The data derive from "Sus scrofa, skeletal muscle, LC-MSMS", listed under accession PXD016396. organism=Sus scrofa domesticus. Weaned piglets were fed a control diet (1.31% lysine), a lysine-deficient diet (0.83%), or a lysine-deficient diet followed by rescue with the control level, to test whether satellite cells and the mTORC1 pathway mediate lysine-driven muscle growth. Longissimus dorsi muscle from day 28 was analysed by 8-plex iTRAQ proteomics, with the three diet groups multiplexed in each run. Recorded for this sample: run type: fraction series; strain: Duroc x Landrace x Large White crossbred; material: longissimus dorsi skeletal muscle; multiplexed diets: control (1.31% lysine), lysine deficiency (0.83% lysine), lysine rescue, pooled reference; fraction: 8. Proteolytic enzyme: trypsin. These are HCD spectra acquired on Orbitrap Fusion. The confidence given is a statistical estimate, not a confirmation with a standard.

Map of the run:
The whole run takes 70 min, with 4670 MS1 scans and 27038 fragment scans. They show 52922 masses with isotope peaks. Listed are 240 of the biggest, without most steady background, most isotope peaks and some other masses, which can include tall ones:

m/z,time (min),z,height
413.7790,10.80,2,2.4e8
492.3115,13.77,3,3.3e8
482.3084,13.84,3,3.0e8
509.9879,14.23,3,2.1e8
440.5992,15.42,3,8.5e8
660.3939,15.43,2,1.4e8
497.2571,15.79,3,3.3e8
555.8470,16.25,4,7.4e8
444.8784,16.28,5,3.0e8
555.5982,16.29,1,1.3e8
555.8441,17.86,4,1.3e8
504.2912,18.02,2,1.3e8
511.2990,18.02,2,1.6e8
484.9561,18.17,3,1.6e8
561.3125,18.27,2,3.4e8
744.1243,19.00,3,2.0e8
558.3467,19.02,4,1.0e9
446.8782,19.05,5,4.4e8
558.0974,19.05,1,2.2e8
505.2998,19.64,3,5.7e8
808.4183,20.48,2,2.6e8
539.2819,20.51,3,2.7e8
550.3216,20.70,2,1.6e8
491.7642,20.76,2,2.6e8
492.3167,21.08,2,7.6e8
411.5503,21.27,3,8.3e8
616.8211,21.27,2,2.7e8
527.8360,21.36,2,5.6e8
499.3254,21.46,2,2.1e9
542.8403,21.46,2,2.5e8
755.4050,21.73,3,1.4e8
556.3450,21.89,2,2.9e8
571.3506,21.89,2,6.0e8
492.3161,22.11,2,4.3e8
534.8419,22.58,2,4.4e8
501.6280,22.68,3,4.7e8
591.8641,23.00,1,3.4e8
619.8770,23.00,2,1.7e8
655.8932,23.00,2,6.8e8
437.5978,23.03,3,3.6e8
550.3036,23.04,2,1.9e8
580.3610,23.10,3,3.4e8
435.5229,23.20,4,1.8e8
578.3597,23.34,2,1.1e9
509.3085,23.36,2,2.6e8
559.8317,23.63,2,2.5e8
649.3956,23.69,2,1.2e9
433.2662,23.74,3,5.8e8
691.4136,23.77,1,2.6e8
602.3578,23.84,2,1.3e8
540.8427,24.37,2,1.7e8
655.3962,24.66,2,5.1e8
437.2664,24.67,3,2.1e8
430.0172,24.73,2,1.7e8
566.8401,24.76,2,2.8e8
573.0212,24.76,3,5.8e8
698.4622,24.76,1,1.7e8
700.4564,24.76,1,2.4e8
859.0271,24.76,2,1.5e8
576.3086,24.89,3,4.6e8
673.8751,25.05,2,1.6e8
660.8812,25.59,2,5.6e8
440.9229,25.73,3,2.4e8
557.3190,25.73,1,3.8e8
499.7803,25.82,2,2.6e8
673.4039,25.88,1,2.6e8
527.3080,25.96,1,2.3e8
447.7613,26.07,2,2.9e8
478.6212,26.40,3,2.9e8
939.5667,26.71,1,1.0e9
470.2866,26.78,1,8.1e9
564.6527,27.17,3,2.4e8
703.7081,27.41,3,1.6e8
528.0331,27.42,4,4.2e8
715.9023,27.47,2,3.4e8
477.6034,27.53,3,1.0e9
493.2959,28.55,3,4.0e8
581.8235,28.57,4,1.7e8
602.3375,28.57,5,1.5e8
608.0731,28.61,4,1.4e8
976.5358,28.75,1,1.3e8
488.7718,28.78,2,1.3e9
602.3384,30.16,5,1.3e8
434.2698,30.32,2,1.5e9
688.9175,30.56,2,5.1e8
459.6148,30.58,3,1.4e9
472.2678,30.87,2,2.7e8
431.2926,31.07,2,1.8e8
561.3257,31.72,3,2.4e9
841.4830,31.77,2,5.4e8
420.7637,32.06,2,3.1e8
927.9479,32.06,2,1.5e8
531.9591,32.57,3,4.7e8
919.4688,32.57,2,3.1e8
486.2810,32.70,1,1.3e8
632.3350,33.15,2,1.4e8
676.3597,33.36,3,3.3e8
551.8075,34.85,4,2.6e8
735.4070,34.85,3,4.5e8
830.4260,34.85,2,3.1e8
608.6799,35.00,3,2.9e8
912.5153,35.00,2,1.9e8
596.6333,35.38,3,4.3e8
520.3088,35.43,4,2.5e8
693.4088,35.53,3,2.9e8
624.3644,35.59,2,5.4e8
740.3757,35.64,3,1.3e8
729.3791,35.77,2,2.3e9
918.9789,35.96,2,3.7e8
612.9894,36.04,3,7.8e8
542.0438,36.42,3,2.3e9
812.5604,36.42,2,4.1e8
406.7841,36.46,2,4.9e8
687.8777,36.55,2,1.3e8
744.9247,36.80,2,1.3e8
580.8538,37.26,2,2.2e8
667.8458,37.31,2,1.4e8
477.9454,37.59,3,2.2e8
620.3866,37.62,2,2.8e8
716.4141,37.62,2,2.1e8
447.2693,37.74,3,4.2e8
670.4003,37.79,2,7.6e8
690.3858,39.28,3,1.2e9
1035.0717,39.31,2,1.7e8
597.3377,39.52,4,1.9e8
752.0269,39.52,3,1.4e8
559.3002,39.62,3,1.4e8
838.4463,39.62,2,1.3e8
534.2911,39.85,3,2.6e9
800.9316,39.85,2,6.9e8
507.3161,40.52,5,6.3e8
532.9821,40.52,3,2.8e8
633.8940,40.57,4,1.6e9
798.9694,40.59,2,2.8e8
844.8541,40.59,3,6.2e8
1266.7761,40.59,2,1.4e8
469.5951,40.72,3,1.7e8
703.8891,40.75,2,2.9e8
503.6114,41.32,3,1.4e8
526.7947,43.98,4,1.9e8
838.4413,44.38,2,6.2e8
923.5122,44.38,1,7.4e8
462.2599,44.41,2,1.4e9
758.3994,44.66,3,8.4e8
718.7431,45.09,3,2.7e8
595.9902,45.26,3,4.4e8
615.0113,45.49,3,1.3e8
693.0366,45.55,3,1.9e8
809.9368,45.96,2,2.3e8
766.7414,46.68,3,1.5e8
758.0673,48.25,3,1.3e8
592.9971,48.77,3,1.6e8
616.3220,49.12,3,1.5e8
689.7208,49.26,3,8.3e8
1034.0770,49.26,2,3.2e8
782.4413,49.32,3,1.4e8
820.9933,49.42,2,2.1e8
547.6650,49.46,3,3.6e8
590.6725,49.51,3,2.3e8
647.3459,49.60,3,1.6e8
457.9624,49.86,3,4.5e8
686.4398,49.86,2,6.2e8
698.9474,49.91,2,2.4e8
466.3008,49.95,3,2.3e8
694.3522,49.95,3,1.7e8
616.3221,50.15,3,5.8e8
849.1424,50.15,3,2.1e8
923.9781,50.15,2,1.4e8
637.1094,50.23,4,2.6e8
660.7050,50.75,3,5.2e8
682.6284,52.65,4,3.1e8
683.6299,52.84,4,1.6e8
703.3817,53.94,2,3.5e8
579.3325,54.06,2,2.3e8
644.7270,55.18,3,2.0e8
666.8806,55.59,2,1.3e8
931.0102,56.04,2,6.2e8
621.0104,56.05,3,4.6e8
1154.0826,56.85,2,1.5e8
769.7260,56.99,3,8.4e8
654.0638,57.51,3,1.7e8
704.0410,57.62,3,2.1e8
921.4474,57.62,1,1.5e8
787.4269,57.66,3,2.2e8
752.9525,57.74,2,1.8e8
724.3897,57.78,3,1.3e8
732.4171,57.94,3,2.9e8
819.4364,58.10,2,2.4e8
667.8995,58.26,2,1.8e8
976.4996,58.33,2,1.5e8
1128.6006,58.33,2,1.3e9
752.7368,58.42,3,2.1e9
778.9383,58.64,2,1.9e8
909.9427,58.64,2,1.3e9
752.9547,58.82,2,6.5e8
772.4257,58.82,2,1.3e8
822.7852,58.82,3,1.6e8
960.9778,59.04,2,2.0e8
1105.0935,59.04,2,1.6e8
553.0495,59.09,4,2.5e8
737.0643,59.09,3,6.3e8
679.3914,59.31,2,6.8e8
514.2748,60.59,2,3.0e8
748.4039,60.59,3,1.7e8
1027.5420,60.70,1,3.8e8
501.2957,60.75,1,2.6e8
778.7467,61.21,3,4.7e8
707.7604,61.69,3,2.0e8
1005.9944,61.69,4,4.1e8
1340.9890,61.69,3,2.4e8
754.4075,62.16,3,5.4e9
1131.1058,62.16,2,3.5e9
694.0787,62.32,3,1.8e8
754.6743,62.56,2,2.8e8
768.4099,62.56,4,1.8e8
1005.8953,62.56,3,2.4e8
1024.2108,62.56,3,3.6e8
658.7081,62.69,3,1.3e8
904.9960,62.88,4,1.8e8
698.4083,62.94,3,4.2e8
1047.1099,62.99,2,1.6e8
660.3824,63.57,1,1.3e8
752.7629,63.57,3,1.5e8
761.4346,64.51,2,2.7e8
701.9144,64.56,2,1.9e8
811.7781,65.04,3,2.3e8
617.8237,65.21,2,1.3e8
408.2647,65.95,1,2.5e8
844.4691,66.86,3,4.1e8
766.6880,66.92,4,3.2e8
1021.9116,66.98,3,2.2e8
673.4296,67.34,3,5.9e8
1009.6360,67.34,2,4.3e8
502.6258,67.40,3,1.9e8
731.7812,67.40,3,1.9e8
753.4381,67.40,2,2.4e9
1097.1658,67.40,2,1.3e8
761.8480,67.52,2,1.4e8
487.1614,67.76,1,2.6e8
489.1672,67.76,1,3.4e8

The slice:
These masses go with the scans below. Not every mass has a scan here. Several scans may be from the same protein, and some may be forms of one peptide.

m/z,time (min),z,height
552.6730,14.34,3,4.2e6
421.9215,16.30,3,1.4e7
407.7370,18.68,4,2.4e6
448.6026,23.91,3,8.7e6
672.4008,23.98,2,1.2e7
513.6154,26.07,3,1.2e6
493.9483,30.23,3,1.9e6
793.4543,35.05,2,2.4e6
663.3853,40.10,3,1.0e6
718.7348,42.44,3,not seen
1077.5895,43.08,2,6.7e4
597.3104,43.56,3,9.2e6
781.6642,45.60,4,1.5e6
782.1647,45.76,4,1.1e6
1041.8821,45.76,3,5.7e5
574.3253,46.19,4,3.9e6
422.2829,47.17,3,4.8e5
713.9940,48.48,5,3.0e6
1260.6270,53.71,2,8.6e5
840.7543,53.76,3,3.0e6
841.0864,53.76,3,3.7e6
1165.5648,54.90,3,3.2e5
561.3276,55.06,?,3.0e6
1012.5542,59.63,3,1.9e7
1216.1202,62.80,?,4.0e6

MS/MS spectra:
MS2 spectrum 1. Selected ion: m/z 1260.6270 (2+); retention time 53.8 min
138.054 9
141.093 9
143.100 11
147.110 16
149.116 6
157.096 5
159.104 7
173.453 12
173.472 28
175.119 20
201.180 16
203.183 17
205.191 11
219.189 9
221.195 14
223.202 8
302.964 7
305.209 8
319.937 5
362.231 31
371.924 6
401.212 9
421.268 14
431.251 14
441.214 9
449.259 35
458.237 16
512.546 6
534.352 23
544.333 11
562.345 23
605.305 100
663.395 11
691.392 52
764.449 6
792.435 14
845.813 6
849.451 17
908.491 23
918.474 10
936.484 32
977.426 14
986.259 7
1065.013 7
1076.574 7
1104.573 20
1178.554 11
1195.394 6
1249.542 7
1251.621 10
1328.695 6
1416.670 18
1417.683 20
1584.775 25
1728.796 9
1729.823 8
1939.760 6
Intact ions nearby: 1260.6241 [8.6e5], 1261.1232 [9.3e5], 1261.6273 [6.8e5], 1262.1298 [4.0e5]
Ion assignments:
- 175.12: y1
- 305.21: whole tag
- 362.23: b1
- 401.21: y3
- 421.27: a2
- 431.25: b2-H2O
- 441.21: y4-NH3
- 449.26: b2
- 458.24: y4
- 534.35: a3
- 544.33: b3-H2O
- 562.35: b3
- 605.31: y5
- 663.40: a4
- 691.39: b4
- 792.44: b5
- 849.45: b6
- 908.49: a7
- 918.47: b7-H2O
- 936.48: b7
- 977.43: y8
- 1104.57: b9
- 1251.62: precursor-H2O 2+
- 1416.67: y13
- 1417.68: y13 iso1
- 1584.78: y15
- 1728.80: y17
Match: [iTRAQ8plex]-GSLETGSPAPAASIQEDFGPER
Confidence: 0.99
Protein: Cardiomyopathy-associated protein 5 (CMYA5, A0A8D0USL1)

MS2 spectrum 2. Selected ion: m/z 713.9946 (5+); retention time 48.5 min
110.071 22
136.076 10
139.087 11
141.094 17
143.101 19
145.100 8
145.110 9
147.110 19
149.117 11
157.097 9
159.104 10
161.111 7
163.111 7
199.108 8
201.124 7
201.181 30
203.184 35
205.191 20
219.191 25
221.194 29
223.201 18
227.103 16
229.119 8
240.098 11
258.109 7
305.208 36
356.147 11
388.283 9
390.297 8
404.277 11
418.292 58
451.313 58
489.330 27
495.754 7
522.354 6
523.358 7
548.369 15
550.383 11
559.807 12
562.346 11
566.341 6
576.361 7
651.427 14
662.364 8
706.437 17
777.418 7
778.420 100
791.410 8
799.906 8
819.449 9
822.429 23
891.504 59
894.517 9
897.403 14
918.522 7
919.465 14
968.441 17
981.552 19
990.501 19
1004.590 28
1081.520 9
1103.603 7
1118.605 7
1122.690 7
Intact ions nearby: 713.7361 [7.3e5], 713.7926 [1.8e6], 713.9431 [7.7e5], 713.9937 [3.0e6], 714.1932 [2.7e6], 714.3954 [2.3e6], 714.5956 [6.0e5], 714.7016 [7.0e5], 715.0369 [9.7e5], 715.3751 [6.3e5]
Ion assignments:
- 110.07: immonium H
- 199.11: PE-CO internal
- 201.12: TV internal
- 227.10: PE internal
- 229.12: DL internal
- 240.10: EQ-H2O internal
- 258.11: EQ internal
- 390.30: a1
- 418.29: b1
- 451.31: y1
- 489.33: b2
- 548.37: a3
- 550.38: y2
- 559.81: y7 2+
- 562.35: EK[iTRAQ8plex] internal
- 576.36: b3
- 651.43: y3
- 778.42: b5
- 819.45: EQEK[iTRAQ8plex] internal
- 822.43: y12 2+
- 891.50: b6
- 894.52: y5
- 981.55: y6
- 1004.59: b7
- 1118.61: y7
Match: [iTRAQ8plex]-IASSDLLVEQEK[iTRAQ8plex]PEEGLHSDQTVK[iTRAQ8plex] isolated at M+1
Confidence: 0.95
Protein: Cardiomyopathy-associated protein 5 (CMYA5, A0A8D0USL1)

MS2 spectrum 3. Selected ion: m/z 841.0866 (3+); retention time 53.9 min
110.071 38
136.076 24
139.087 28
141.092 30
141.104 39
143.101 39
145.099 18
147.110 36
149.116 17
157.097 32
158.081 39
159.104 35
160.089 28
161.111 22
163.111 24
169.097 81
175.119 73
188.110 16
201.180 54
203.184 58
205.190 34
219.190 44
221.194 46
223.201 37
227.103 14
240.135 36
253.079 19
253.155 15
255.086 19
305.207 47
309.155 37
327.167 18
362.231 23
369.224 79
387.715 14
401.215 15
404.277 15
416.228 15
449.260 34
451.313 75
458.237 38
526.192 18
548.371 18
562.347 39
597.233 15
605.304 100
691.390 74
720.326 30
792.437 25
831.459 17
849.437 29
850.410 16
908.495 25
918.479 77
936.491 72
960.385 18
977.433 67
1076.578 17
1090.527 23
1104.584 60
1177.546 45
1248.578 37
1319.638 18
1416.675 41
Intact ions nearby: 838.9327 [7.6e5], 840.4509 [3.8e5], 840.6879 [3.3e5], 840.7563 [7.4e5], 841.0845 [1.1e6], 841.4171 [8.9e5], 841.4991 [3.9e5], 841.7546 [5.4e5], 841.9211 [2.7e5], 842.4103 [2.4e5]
Ion assignments:
- 175.12: y1
- 240.14: APA internal
- 327.17: PAAS internal
- 362.23: b1
- 401.22: y3
- 449.26: b2
- 458.24: y4
- 562.35: b3
- 605.30: y5
- 691.39: b4
- 720.33: y6
- 792.44: b5
- 831.46: b6-H2O
- 908.50: a7
- 918.48: b7-H2O
- 936.49: b7
- 977.43: y8
- 1090.53: y9
- 1104.58: b9
- 1177.55: y10
- 1248.58: y11
- 1319.64: y12
- 1416.68: y13
Match: [iTRAQ8plex]-GSLETGSPAPAASIQEDFGPER isolated at M+1
Confidence: 0.99
Protein: Cardiomyopathy-associated protein 5 (CMYA5, A0A8D0USL1)

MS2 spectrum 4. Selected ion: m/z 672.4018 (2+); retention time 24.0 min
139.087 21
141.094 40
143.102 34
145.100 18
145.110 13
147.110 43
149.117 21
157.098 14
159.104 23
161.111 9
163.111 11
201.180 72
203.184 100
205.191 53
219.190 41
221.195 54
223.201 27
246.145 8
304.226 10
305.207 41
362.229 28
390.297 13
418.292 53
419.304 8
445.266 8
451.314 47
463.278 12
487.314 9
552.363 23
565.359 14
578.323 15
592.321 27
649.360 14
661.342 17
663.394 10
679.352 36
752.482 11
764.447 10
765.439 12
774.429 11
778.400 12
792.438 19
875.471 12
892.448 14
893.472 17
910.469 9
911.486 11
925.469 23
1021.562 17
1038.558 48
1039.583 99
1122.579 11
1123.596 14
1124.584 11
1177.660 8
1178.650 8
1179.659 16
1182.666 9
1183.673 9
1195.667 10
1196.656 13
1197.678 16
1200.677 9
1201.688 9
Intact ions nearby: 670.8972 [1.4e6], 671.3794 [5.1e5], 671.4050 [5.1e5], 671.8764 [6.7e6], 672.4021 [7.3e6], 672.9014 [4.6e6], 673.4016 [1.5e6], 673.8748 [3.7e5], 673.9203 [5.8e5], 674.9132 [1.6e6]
Ion assignments:
- 362.23: b1
- 445.27: b2-H2O
- 451.31: y1
- 463.28: b2
- 552.36: y2
- 592.32: b3
- 661.34: b4-H2O
- 663.39: precursor-H2O 2+
- 679.35: b4
- 752.48: y4
- 774.43: b5-H2O
- 792.44: b5
- 875.47: b6-H2O
- 893.47: b6
Match: [iTRAQ8plex]-GTESITK[iTRAQ8plex]
Confidence: 0.99
Protein: peptidylprolyl isomerase (FKBP3, A0A8D1UXN8)

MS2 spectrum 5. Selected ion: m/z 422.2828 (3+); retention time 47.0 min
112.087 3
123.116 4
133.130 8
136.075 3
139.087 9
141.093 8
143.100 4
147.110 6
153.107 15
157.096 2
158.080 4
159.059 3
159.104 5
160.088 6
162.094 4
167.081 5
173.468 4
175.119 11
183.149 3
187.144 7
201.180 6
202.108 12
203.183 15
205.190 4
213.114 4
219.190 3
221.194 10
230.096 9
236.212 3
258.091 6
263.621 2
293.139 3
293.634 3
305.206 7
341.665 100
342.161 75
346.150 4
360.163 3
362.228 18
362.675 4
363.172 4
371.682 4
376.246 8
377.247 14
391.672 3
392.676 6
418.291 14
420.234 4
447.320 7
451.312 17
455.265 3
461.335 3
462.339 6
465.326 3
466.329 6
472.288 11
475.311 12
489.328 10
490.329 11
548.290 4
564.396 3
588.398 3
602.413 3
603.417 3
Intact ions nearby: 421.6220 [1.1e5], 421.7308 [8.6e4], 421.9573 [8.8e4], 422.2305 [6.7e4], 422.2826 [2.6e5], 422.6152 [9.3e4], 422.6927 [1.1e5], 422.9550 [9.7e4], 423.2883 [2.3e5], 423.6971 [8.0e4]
Ion assignments: no assignments
Match: no reliable match

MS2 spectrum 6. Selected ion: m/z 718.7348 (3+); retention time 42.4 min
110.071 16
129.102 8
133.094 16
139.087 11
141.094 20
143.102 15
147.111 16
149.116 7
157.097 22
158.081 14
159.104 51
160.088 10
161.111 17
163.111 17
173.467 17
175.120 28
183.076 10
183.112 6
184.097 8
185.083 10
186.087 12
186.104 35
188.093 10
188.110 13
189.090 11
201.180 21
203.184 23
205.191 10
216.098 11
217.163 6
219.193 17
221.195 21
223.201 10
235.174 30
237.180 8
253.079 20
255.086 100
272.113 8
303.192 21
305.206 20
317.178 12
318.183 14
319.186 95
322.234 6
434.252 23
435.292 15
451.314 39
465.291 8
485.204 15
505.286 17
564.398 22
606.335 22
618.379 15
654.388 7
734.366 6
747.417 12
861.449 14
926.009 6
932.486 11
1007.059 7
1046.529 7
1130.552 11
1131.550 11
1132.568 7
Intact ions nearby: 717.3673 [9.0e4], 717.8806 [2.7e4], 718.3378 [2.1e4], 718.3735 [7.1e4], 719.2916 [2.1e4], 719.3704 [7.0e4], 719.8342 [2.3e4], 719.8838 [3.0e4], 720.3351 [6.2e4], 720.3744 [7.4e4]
Ion assignments:
- 434.25: b1
- 451.31: y1
- 505.29: b2
- 564.40: y2
- 618.38: b3
- 747.42: b4
- 861.45: b5
- 932.49: b6
- 1046.53: b7
- 1130.55: b8-NH3
- 1131.55: b8-NH3 iso1
Match: [iTRAQ8plex]-EALENANTNTEVLK[iTRAQ8plex]
Confidence: 0.99
Protein: Charged multivesicular body protein 4B (CHMP4B, A0A8D1RU63)

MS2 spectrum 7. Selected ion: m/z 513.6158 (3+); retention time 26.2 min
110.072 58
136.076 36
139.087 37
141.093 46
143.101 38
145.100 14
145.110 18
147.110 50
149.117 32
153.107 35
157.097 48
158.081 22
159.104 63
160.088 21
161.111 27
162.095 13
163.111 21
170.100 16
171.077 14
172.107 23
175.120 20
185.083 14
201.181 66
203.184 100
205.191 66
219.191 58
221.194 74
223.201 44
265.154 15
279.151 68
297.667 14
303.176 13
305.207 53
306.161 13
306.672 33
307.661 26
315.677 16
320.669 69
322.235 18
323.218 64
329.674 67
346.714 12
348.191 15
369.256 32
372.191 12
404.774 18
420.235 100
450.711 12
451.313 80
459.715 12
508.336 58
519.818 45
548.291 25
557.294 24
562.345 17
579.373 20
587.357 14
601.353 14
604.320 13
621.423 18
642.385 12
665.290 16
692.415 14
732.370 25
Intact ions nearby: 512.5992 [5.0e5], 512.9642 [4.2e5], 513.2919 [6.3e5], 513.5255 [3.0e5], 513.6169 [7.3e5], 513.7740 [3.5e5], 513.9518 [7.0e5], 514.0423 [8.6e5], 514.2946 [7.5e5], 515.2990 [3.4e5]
Ion assignments:
- 110.07: immonium H
- 279.15: b2 2+
- 320.67: b3-H2O 2+
- 329.67: b3 2+
- 420.24: b1
- 450.71: b5-H2O 2+
- 451.31: y1
- 459.72: b5 2+
- 508.34: y2
- 557.29: b2
- 621.42: y3
Match: [iTRAQ8plex]-DHTMEIGK[iTRAQ8plex]
Confidence: 0.99
Protein: Cardiomyopathy-associated protein 5 (CMYA5, A0A8D0USL1)

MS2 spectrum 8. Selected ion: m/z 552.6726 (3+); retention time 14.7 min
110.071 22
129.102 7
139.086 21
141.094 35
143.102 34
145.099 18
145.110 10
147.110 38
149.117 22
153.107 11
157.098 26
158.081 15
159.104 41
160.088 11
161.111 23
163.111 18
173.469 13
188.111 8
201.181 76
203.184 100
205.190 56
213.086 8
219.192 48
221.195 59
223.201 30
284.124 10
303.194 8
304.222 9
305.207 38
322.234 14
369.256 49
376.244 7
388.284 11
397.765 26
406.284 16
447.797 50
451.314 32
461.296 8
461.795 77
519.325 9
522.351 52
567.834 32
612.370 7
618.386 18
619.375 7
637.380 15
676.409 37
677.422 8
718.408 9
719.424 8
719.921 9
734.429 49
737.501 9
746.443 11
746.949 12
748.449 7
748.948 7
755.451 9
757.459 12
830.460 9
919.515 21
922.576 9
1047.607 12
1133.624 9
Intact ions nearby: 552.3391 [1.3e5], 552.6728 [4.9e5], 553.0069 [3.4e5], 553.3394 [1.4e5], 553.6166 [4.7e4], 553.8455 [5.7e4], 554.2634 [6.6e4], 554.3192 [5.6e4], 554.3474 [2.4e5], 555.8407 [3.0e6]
Ion assignments:
- 284.12: PDA internal
- 305.21: whole tag
- 369.26: b1 2+
- 397.77: b2 2+
- 451.31: y1
- 461.80: b3 2+
- 522.35: y2
- 567.83: b5 2+
- 619.38: y3-H2O
- 637.38: y3
- 734.43: y4
- 737.50: b1
- 919.52: y6
- 922.58: b3
Match: [iTRAQ8plex]-K[iTRAQ8plex]GQPDAK[iTRAQ8plex]
Confidence: 0.99
Protein: peptidylprolyl isomerase (FKBP3, A0A8D1UXN8)

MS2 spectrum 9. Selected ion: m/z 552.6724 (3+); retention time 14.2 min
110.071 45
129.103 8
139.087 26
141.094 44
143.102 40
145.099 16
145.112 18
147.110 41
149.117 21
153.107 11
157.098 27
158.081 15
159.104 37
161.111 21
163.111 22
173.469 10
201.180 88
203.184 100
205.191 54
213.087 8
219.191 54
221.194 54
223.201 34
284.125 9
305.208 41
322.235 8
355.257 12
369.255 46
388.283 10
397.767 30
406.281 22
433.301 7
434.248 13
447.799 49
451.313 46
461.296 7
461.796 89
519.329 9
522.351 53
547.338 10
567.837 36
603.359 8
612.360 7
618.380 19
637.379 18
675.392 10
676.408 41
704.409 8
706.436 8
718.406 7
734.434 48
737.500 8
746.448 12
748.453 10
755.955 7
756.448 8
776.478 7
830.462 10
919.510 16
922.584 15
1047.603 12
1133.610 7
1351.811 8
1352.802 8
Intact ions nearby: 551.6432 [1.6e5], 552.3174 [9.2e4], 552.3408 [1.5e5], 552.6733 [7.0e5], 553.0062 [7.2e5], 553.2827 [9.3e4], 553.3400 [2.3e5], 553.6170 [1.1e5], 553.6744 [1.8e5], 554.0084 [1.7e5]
The same precursor as scan 8 and at about the same time. The peaks in common include that scan's b3, b3 2+, b5 2+, y1, y2, y3, y4 and y6.
Ion assignments:
- 305.21: whole tag
- 369.26: b1 2+
- 397.77: b2 2+
- 433.30: y1-H2O
- 451.31: y1
- 461.80: b3 2+
- 522.35: y2
- 567.84: b5 2+
- 603.36: b6 2+
- 637.38: y3
- 734.43: y4
- 737.50: b1
- 919.51: y6
- 922.58: b3
Match: [iTRAQ8plex]-K[iTRAQ8plex]GQPDAK[iTRAQ8plex]
Confidence: 0.99
Protein: peptidylprolyl isomerase (FKBP3, A0A8D1UXN8)

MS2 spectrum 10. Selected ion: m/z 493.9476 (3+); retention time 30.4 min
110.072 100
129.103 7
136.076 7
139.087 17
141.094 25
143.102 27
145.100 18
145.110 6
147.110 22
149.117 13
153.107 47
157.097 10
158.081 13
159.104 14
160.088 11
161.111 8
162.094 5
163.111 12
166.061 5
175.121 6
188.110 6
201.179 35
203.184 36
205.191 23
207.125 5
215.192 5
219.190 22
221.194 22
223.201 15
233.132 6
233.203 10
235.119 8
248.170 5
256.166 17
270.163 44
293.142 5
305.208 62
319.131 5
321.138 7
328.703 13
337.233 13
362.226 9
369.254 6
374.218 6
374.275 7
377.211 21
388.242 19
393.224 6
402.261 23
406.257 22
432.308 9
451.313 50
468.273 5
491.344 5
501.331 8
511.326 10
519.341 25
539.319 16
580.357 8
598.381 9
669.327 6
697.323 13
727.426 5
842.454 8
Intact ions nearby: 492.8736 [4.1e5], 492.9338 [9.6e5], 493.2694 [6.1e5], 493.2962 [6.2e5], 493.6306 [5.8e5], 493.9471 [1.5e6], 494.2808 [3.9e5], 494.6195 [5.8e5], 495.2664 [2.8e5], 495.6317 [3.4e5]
Ion assignments:
- 110.07: immonium H
- 270.16: b2 2+
- 305.21: whole tag
- 377.21: b4 2+
- 402.26: b1
- 451.31: y1
- 511.33: a2
- 539.32: b2
- 598.38: y2
- 727.43: y3
- 842.45: y4
Match: [iTRAQ8plex]-PHVDEFK[iTRAQ8plex]
Confidence: 0.99
Protein: UTP--glucose-1-phosphate uridylyltransferase (UGP2, P79303)

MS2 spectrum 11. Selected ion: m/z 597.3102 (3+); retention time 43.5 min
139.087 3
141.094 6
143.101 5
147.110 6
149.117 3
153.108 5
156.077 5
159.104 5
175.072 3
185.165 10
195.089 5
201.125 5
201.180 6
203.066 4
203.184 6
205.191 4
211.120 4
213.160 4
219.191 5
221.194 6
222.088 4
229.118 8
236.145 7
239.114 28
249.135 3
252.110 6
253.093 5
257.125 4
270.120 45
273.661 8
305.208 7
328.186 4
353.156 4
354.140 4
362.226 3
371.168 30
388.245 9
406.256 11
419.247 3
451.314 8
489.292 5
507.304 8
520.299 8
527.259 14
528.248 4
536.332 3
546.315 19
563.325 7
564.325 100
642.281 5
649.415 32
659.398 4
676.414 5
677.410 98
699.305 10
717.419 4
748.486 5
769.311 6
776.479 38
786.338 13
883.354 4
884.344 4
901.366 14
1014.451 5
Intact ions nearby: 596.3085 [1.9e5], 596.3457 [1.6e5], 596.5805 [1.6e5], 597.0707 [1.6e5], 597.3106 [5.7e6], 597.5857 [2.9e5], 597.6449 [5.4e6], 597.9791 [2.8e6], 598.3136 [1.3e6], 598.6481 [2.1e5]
Ion assignments: no assignments
Match: unknown

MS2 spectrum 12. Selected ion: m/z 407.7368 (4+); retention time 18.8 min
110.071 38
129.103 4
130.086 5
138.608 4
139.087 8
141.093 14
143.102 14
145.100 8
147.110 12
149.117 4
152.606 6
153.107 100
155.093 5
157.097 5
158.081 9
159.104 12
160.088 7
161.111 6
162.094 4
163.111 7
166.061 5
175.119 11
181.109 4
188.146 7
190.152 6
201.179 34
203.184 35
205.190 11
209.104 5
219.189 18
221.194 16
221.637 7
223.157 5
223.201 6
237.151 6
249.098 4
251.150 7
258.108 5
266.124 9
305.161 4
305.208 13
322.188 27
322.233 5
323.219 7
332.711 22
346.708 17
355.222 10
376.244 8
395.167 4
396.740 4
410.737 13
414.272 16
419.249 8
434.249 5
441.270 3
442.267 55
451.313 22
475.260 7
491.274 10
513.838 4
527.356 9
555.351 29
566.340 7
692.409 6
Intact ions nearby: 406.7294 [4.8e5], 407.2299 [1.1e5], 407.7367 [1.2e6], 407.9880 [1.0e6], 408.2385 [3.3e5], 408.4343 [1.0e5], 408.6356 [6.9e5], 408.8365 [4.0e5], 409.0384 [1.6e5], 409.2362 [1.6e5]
Ion assignments:
- 110.07: immonium H
- 221.64: b1 2+
- 305.21: whole tag
- 346.71: b3 2+
- 395.17: HQE internal
- 410.74: b4 2+
- 414.27: a1
- 442.27: b1
- 451.31: y1
- 475.26: b5 2+
- 527.36: a2
- 555.35: b2
- 566.34: y2
- 692.41: b3
Match: [iTRAQ8plex]-HIHQELDK[iTRAQ8plex]
Confidence: 0.99
Protein: Ankyrin-1 (A0A8D1Q6X4)

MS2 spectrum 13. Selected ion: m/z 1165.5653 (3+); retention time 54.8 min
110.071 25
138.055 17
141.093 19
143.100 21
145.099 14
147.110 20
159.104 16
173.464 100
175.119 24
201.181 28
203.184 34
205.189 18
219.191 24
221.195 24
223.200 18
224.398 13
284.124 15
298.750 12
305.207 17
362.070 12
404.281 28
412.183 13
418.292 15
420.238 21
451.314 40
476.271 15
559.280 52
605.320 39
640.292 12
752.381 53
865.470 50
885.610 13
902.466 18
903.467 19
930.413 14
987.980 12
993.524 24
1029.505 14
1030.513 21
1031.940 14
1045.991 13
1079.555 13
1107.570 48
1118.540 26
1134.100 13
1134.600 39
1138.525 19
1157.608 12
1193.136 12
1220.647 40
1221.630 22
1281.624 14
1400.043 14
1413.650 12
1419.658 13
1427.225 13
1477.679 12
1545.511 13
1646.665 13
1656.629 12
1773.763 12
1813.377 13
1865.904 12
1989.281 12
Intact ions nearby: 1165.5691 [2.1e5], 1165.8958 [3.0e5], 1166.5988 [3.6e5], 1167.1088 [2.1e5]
Ion assignments:
- 110.07: immonium H
- 175.12: y1
- 284.12: PGE internal
- 412.18: PGEQ internal
- 476.27: b2
- 605.32: b3
- 752.38: b4
- 865.47: b5
- 902.47: y8
- 903.47: y8 iso1
- 993.52: b6
- 1107.57: b7
- 1118.54: y10
- 1220.65: b8
- 1281.62: y11
Match: [iTRAQ8plex]-GNEFLQNIPGEQVSEEHYTDEQGNVVTR isolated at M+1
Confidence: 0.90
Protein: Ankyrin-1 (A0A8D1Q6X4)

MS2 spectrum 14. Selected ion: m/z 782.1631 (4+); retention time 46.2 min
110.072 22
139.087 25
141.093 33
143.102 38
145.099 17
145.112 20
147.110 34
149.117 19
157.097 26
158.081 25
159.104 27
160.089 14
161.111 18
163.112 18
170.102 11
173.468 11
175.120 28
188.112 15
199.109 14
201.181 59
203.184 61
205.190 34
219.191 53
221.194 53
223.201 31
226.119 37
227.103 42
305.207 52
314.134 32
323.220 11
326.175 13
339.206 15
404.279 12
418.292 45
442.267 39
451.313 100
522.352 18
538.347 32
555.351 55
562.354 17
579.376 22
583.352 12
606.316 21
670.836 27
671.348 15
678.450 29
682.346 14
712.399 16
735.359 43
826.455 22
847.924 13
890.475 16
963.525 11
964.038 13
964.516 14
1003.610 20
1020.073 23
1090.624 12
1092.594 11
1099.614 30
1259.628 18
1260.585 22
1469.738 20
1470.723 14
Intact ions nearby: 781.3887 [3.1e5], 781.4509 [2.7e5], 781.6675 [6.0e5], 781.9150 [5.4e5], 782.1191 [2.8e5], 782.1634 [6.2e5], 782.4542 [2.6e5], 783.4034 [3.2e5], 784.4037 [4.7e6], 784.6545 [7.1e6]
Ion assignments:
- 110.07: immonium H
- 314.13: PES internal
- 442.27: b1
- 451.31: y1
- 555.35: b2
- 562.35: y2-NH3
- 579.38: y2
- 606.32: b8 2+
- 670.84: b9 2+
- 671.35: y21 4+
- 678.45: y3
- 735.36: b10 2+
- 847.92: b12 2+
- 1003.61: y6
- 1090.62: y7
- 1469.74: b10
Match: [iTRAQ8plex]-HLPSTQENEEPQLPESPEVVQK[iTRAQ8plex] isolated at M+2
Confidence: 0.98
Protein: Cardiomyopathy-associated protein 5 (CMYA5, A0A8D0USL1)

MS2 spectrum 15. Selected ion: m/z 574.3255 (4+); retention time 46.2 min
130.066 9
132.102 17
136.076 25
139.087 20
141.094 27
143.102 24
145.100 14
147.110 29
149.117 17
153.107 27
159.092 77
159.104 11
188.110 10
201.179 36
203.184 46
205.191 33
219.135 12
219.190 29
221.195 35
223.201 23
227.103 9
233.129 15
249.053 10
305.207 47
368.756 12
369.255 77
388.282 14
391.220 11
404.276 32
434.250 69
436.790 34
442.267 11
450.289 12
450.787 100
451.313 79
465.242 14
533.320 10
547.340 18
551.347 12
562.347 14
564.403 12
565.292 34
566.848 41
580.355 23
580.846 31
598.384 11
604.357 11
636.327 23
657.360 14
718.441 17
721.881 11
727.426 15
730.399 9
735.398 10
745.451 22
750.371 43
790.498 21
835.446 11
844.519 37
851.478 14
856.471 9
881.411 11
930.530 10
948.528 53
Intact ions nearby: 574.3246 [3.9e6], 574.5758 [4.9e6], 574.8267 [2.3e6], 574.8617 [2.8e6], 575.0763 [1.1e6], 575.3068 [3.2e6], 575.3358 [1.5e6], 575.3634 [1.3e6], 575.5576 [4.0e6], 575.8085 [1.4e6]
Ion assignments:
- 132.10: y1
- 136.08: immonium Y
- 159.09: immonium W
- 219.14: y2
- 369.26: b1 2+
- 391.22: PHR internal
- 450.79: b2 2+
- 580.85: b4 2+
- 730.40: PHRPIE internal
- 851.48: y7
- 930.53: y8-H2O
- 948.53: y8
Match: [iTRAQ8plex]-K[iTRAQ8plex]YPYWPHRPIESL
Confidence: 0.99
Protein: ATP synthase peripheral stalk subunit d, mitochondrial (ATP5PD, A0A8D0MU98)

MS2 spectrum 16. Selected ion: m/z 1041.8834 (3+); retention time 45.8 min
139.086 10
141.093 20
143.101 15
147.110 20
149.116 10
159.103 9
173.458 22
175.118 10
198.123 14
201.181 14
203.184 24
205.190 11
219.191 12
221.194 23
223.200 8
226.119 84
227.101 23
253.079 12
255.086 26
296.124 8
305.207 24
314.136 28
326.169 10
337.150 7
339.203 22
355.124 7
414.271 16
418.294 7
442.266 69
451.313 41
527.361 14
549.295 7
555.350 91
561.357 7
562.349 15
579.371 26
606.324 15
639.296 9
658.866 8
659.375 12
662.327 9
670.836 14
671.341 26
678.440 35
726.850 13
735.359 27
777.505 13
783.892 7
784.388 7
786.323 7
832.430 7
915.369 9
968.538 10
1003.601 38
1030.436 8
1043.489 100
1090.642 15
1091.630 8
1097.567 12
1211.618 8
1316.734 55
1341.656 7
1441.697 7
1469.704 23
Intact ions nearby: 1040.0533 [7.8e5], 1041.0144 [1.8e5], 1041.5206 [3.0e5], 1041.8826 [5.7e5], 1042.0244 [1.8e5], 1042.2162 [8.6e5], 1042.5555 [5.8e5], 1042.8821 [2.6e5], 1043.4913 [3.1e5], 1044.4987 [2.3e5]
Ion assignments:
- 198.12: PQ-CO internal
- 226.12: PQ internal
- 227.10: EP internal
- 326.17: PEV internal
- 414.27: a1
- 442.27: b1
- 451.31: y1
- 527.36: a2
- 549.30: b7 2+
- 555.35: b2
- 561.36: y2-H2O
- 562.35: y2-NH3
- 579.37: y2
- 606.32: b8 2+
- 639.30: PESPEV internal
- 658.87: y9 2+
- 662.33: b9-NH3 2+
- 670.84: b9 2+
- 678.44: y3
- 726.85: b10-NH3 2+
- 735.36: b10 2+
- 777.51: y4
- 783.89: b11 2+
- 784.39: b11 2+ iso1
- 968.54: b6
- 1003.60: y6
- 1090.64: y7
- 1097.57: b7
- 1211.62: b8
- 1316.73: y9
- 1469.70: b10
Match: [iTRAQ8plex]-HLPSTQENEEPQLPESPEVVQK[iTRAQ8plex]
Confidence: 0.99
Protein: Cardiomyopathy-associated protein 5 (CMYA5, A0A8D0USL1)

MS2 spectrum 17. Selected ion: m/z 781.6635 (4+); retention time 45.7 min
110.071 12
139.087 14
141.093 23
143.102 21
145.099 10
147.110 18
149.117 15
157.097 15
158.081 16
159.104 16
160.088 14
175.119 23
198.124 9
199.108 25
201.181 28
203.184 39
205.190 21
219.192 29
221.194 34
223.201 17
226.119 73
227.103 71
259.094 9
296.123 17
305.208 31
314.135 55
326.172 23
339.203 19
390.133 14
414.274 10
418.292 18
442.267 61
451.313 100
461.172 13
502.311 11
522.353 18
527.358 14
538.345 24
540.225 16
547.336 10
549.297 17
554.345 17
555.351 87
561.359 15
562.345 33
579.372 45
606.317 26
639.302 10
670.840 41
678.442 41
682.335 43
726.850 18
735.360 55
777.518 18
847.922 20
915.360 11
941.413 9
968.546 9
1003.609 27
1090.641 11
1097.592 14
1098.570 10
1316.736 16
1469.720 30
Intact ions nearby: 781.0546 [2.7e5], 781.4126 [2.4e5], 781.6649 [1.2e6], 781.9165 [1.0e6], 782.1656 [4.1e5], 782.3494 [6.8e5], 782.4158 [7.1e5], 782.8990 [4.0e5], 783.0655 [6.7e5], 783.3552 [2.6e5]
The same neutral mass as scan 16, in a different charge state and at about the same time. Recurring here: that scan's b10 2+, y1, y2, y3, y4, y6, y7 and y9.
Ion assignments:
- 110.07: immonium H
- 198.12: PQ-CO internal
- 199.11: EP-CO internal
- 226.12: PQ internal
- 227.10: EP internal
- 259.09: EE internal
- 296.12: PES-H2O internal
- 314.14: PES internal
- 326.17: PEV internal
- 339.20: PQL internal
- 414.27: a1
- 442.27: b1
- 451.31: y1
- 502.31: y6 2+
- 527.36: a2
- 549.30: b7 2+
- 555.35: b2
- 562.35: y2-NH3
- 579.37: y2
- 606.32: b8 2+
- 639.30: PESPEV internal
- 670.84: b9 2+
- 678.44: y3
- 726.85: b10-NH3 2+
- 735.36: b10 2+
- 777.52: y4
- 847.92: b12 2+
- 968.55: b6
- 1003.61: y6
- 1090.64: y7
- 1097.59: b7
- 1316.74: y9
- 1469.72: b10
Match: [iTRAQ8plex]-HLPSTQENEEPQLPESPEVVQK[iTRAQ8plex]
Confidence: 0.99
Protein: Cardiomyopathy-associated protein 5 (CMYA5, A0A8D0USL1)

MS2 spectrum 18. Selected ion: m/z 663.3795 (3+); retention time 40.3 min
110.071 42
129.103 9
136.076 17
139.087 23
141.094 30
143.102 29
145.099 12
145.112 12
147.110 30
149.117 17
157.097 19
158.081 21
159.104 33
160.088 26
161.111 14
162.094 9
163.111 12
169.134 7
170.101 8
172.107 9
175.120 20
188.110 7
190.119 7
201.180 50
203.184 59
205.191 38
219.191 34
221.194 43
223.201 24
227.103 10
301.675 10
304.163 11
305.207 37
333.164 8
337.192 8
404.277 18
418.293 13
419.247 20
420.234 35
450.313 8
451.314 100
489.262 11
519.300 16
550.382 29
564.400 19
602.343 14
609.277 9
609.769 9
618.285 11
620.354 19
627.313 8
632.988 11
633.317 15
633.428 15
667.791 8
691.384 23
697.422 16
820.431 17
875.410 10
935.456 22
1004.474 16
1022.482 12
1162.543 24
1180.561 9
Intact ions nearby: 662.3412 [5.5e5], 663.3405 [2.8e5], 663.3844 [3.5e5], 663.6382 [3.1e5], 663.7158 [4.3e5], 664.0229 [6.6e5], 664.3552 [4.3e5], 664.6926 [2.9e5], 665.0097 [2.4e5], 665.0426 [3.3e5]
Ion assignments: no assignments
Match: no reliable match

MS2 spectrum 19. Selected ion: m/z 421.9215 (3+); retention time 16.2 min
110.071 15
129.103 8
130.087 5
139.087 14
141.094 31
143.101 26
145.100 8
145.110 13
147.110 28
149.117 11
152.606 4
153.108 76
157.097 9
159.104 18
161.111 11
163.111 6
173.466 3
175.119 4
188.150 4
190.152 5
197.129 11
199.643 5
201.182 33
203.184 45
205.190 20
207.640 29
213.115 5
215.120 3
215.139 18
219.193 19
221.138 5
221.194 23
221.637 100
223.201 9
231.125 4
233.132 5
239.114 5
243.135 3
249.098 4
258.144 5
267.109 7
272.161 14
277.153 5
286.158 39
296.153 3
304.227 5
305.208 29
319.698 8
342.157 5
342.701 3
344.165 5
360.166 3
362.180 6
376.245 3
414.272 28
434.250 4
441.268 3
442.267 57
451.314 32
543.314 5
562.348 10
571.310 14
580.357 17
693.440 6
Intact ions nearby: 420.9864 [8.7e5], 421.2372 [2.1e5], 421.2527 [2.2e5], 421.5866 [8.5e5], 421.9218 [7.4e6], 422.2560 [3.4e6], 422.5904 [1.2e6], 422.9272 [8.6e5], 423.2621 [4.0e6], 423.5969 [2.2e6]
Ion assignments: no assignments
Match: unassigned

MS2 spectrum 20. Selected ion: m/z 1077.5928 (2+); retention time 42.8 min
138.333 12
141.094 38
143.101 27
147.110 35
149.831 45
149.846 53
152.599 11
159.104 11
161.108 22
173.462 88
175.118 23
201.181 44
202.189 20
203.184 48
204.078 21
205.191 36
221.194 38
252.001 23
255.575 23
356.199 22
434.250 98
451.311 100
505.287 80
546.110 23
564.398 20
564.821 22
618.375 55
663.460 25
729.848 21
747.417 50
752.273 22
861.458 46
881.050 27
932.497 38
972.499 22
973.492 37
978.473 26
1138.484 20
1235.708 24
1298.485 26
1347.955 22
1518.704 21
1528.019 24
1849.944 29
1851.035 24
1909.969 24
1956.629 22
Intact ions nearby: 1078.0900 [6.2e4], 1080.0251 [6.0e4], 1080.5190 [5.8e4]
Same neutral mass as scan 6, at another charge and at about the same time. Shared peaks include scan 6's b1, b2, b3, b4, b5, b6, y1 and y2.
Ion assignments:
- 434.25: b1
- 451.31: y1
- 505.29: b2
- 564.40: y2
- 618.38: b3
- 663.46: y3
- 747.42: b4
- 861.46: b5
- 932.50: b6
Match: [iTRAQ8plex]-EALENANTNTEVLK[iTRAQ8plex]
Confidence: 0.99
Protein: Charged multivesicular body protein 4B (CHMP4B, A0A8D1RU63)

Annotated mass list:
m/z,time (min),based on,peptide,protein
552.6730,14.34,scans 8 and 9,[iTRAQ8plex]-K[iTRAQ8plex]GQPDAK[iTRAQ8plex],FKBP3
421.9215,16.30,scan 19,unlabelled,-
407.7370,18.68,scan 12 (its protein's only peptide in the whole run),[iTRAQ8plex]-HIHQELDK[iTRAQ8plex],Ankyrin-1 (A0A8D1Q6X4) (rests on one peptide)
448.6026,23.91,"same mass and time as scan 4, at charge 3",[iTRAQ8plex]-GTESITK[iTRAQ8plex],FKBP3
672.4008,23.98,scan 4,[iTRAQ8plex]-GTESITK[iTRAQ8plex],FKBP3
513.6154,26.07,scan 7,[iTRAQ8plex]-DHTMEIGK[iTRAQ8plex],CMYA5
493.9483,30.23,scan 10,[iTRAQ8plex]-PHVDEFK[iTRAQ8plex],UGP2
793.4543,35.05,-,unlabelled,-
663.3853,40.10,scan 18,unlabelled,-
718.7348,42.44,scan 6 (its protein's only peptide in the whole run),[iTRAQ8plex]-EALENANTNTEVLK[iTRAQ8plex],CHMP4B (rests on one peptide)
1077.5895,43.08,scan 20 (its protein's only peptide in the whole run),[iTRAQ8plex]-EALENANTNTEVLK[iTRAQ8plex],CHMP4B (rests on one peptide)
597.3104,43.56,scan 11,unlabelled,-
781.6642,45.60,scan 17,[iTRAQ8plex]-HLPSTQENEEPQLPESPEVVQK[iTRAQ8plex],CMYA5
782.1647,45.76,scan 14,[iTRAQ8plex]-HLPSTQENEEPQLPESPEVVQK[iTRAQ8plex] isolated at M+2,CMYA5
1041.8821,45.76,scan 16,[iTRAQ8plex]-HLPSTQENEEPQLPESPEVVQK[iTRAQ8plex],CMYA5
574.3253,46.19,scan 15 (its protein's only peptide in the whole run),[iTRAQ8plex]-K[iTRAQ8plex]YPYWPHRPIESL,ATP5PD (rests on one peptide)
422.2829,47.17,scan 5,unlabelled,-
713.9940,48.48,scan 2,[iTRAQ8plex]-IASSDLLVEQEK[iTRAQ8plex]PEEGLHSDQTVK[iTRAQ8plex] isolated at M+1,CMYA5
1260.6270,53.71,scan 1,[iTRAQ8plex]-GSLETGSPAPAASIQEDFGPER,CMYA5
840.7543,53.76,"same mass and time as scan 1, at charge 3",[iTRAQ8plex]-GSLETGSPAPAASIQEDFGPER,CMYA5
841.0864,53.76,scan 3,[iTRAQ8plex]-GSLETGSPAPAASIQEDFGPER isolated at M+1,CMYA5
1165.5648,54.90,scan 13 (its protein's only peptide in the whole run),[iTRAQ8plex]-GNEFLQNIPGEQVSEEHYTDEQGNVVTR isolated at M+1,Ankyrin-1 (A0A8D1Q6X4) (rests on one peptide)
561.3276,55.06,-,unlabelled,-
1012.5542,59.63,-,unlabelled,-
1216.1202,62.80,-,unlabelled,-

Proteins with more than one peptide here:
- Scans 1, 2, 3, 7, 14, 16 and 17: 4 peptides of Cardiomyopathy-associated protein 5 (CMYA5, A0A8D0USL1). These scans cover residues 486-507, 2269-2292, 2394-2401 and 2591-2612 of its 4431 residues.
- Scans 4, 8 and 9: 2 peptides of peptidylprolyl isomerase (FKBP3, A0A8D1UXN8). These scans cover residues 110-116 and 237-243 of its 260 residues.
- Scans 12 and 13: 2 peptides of Ankyrin-1 (A0A8D1Q6X4). These scans cover residues 39-46 and 74-101 of its 223 residues.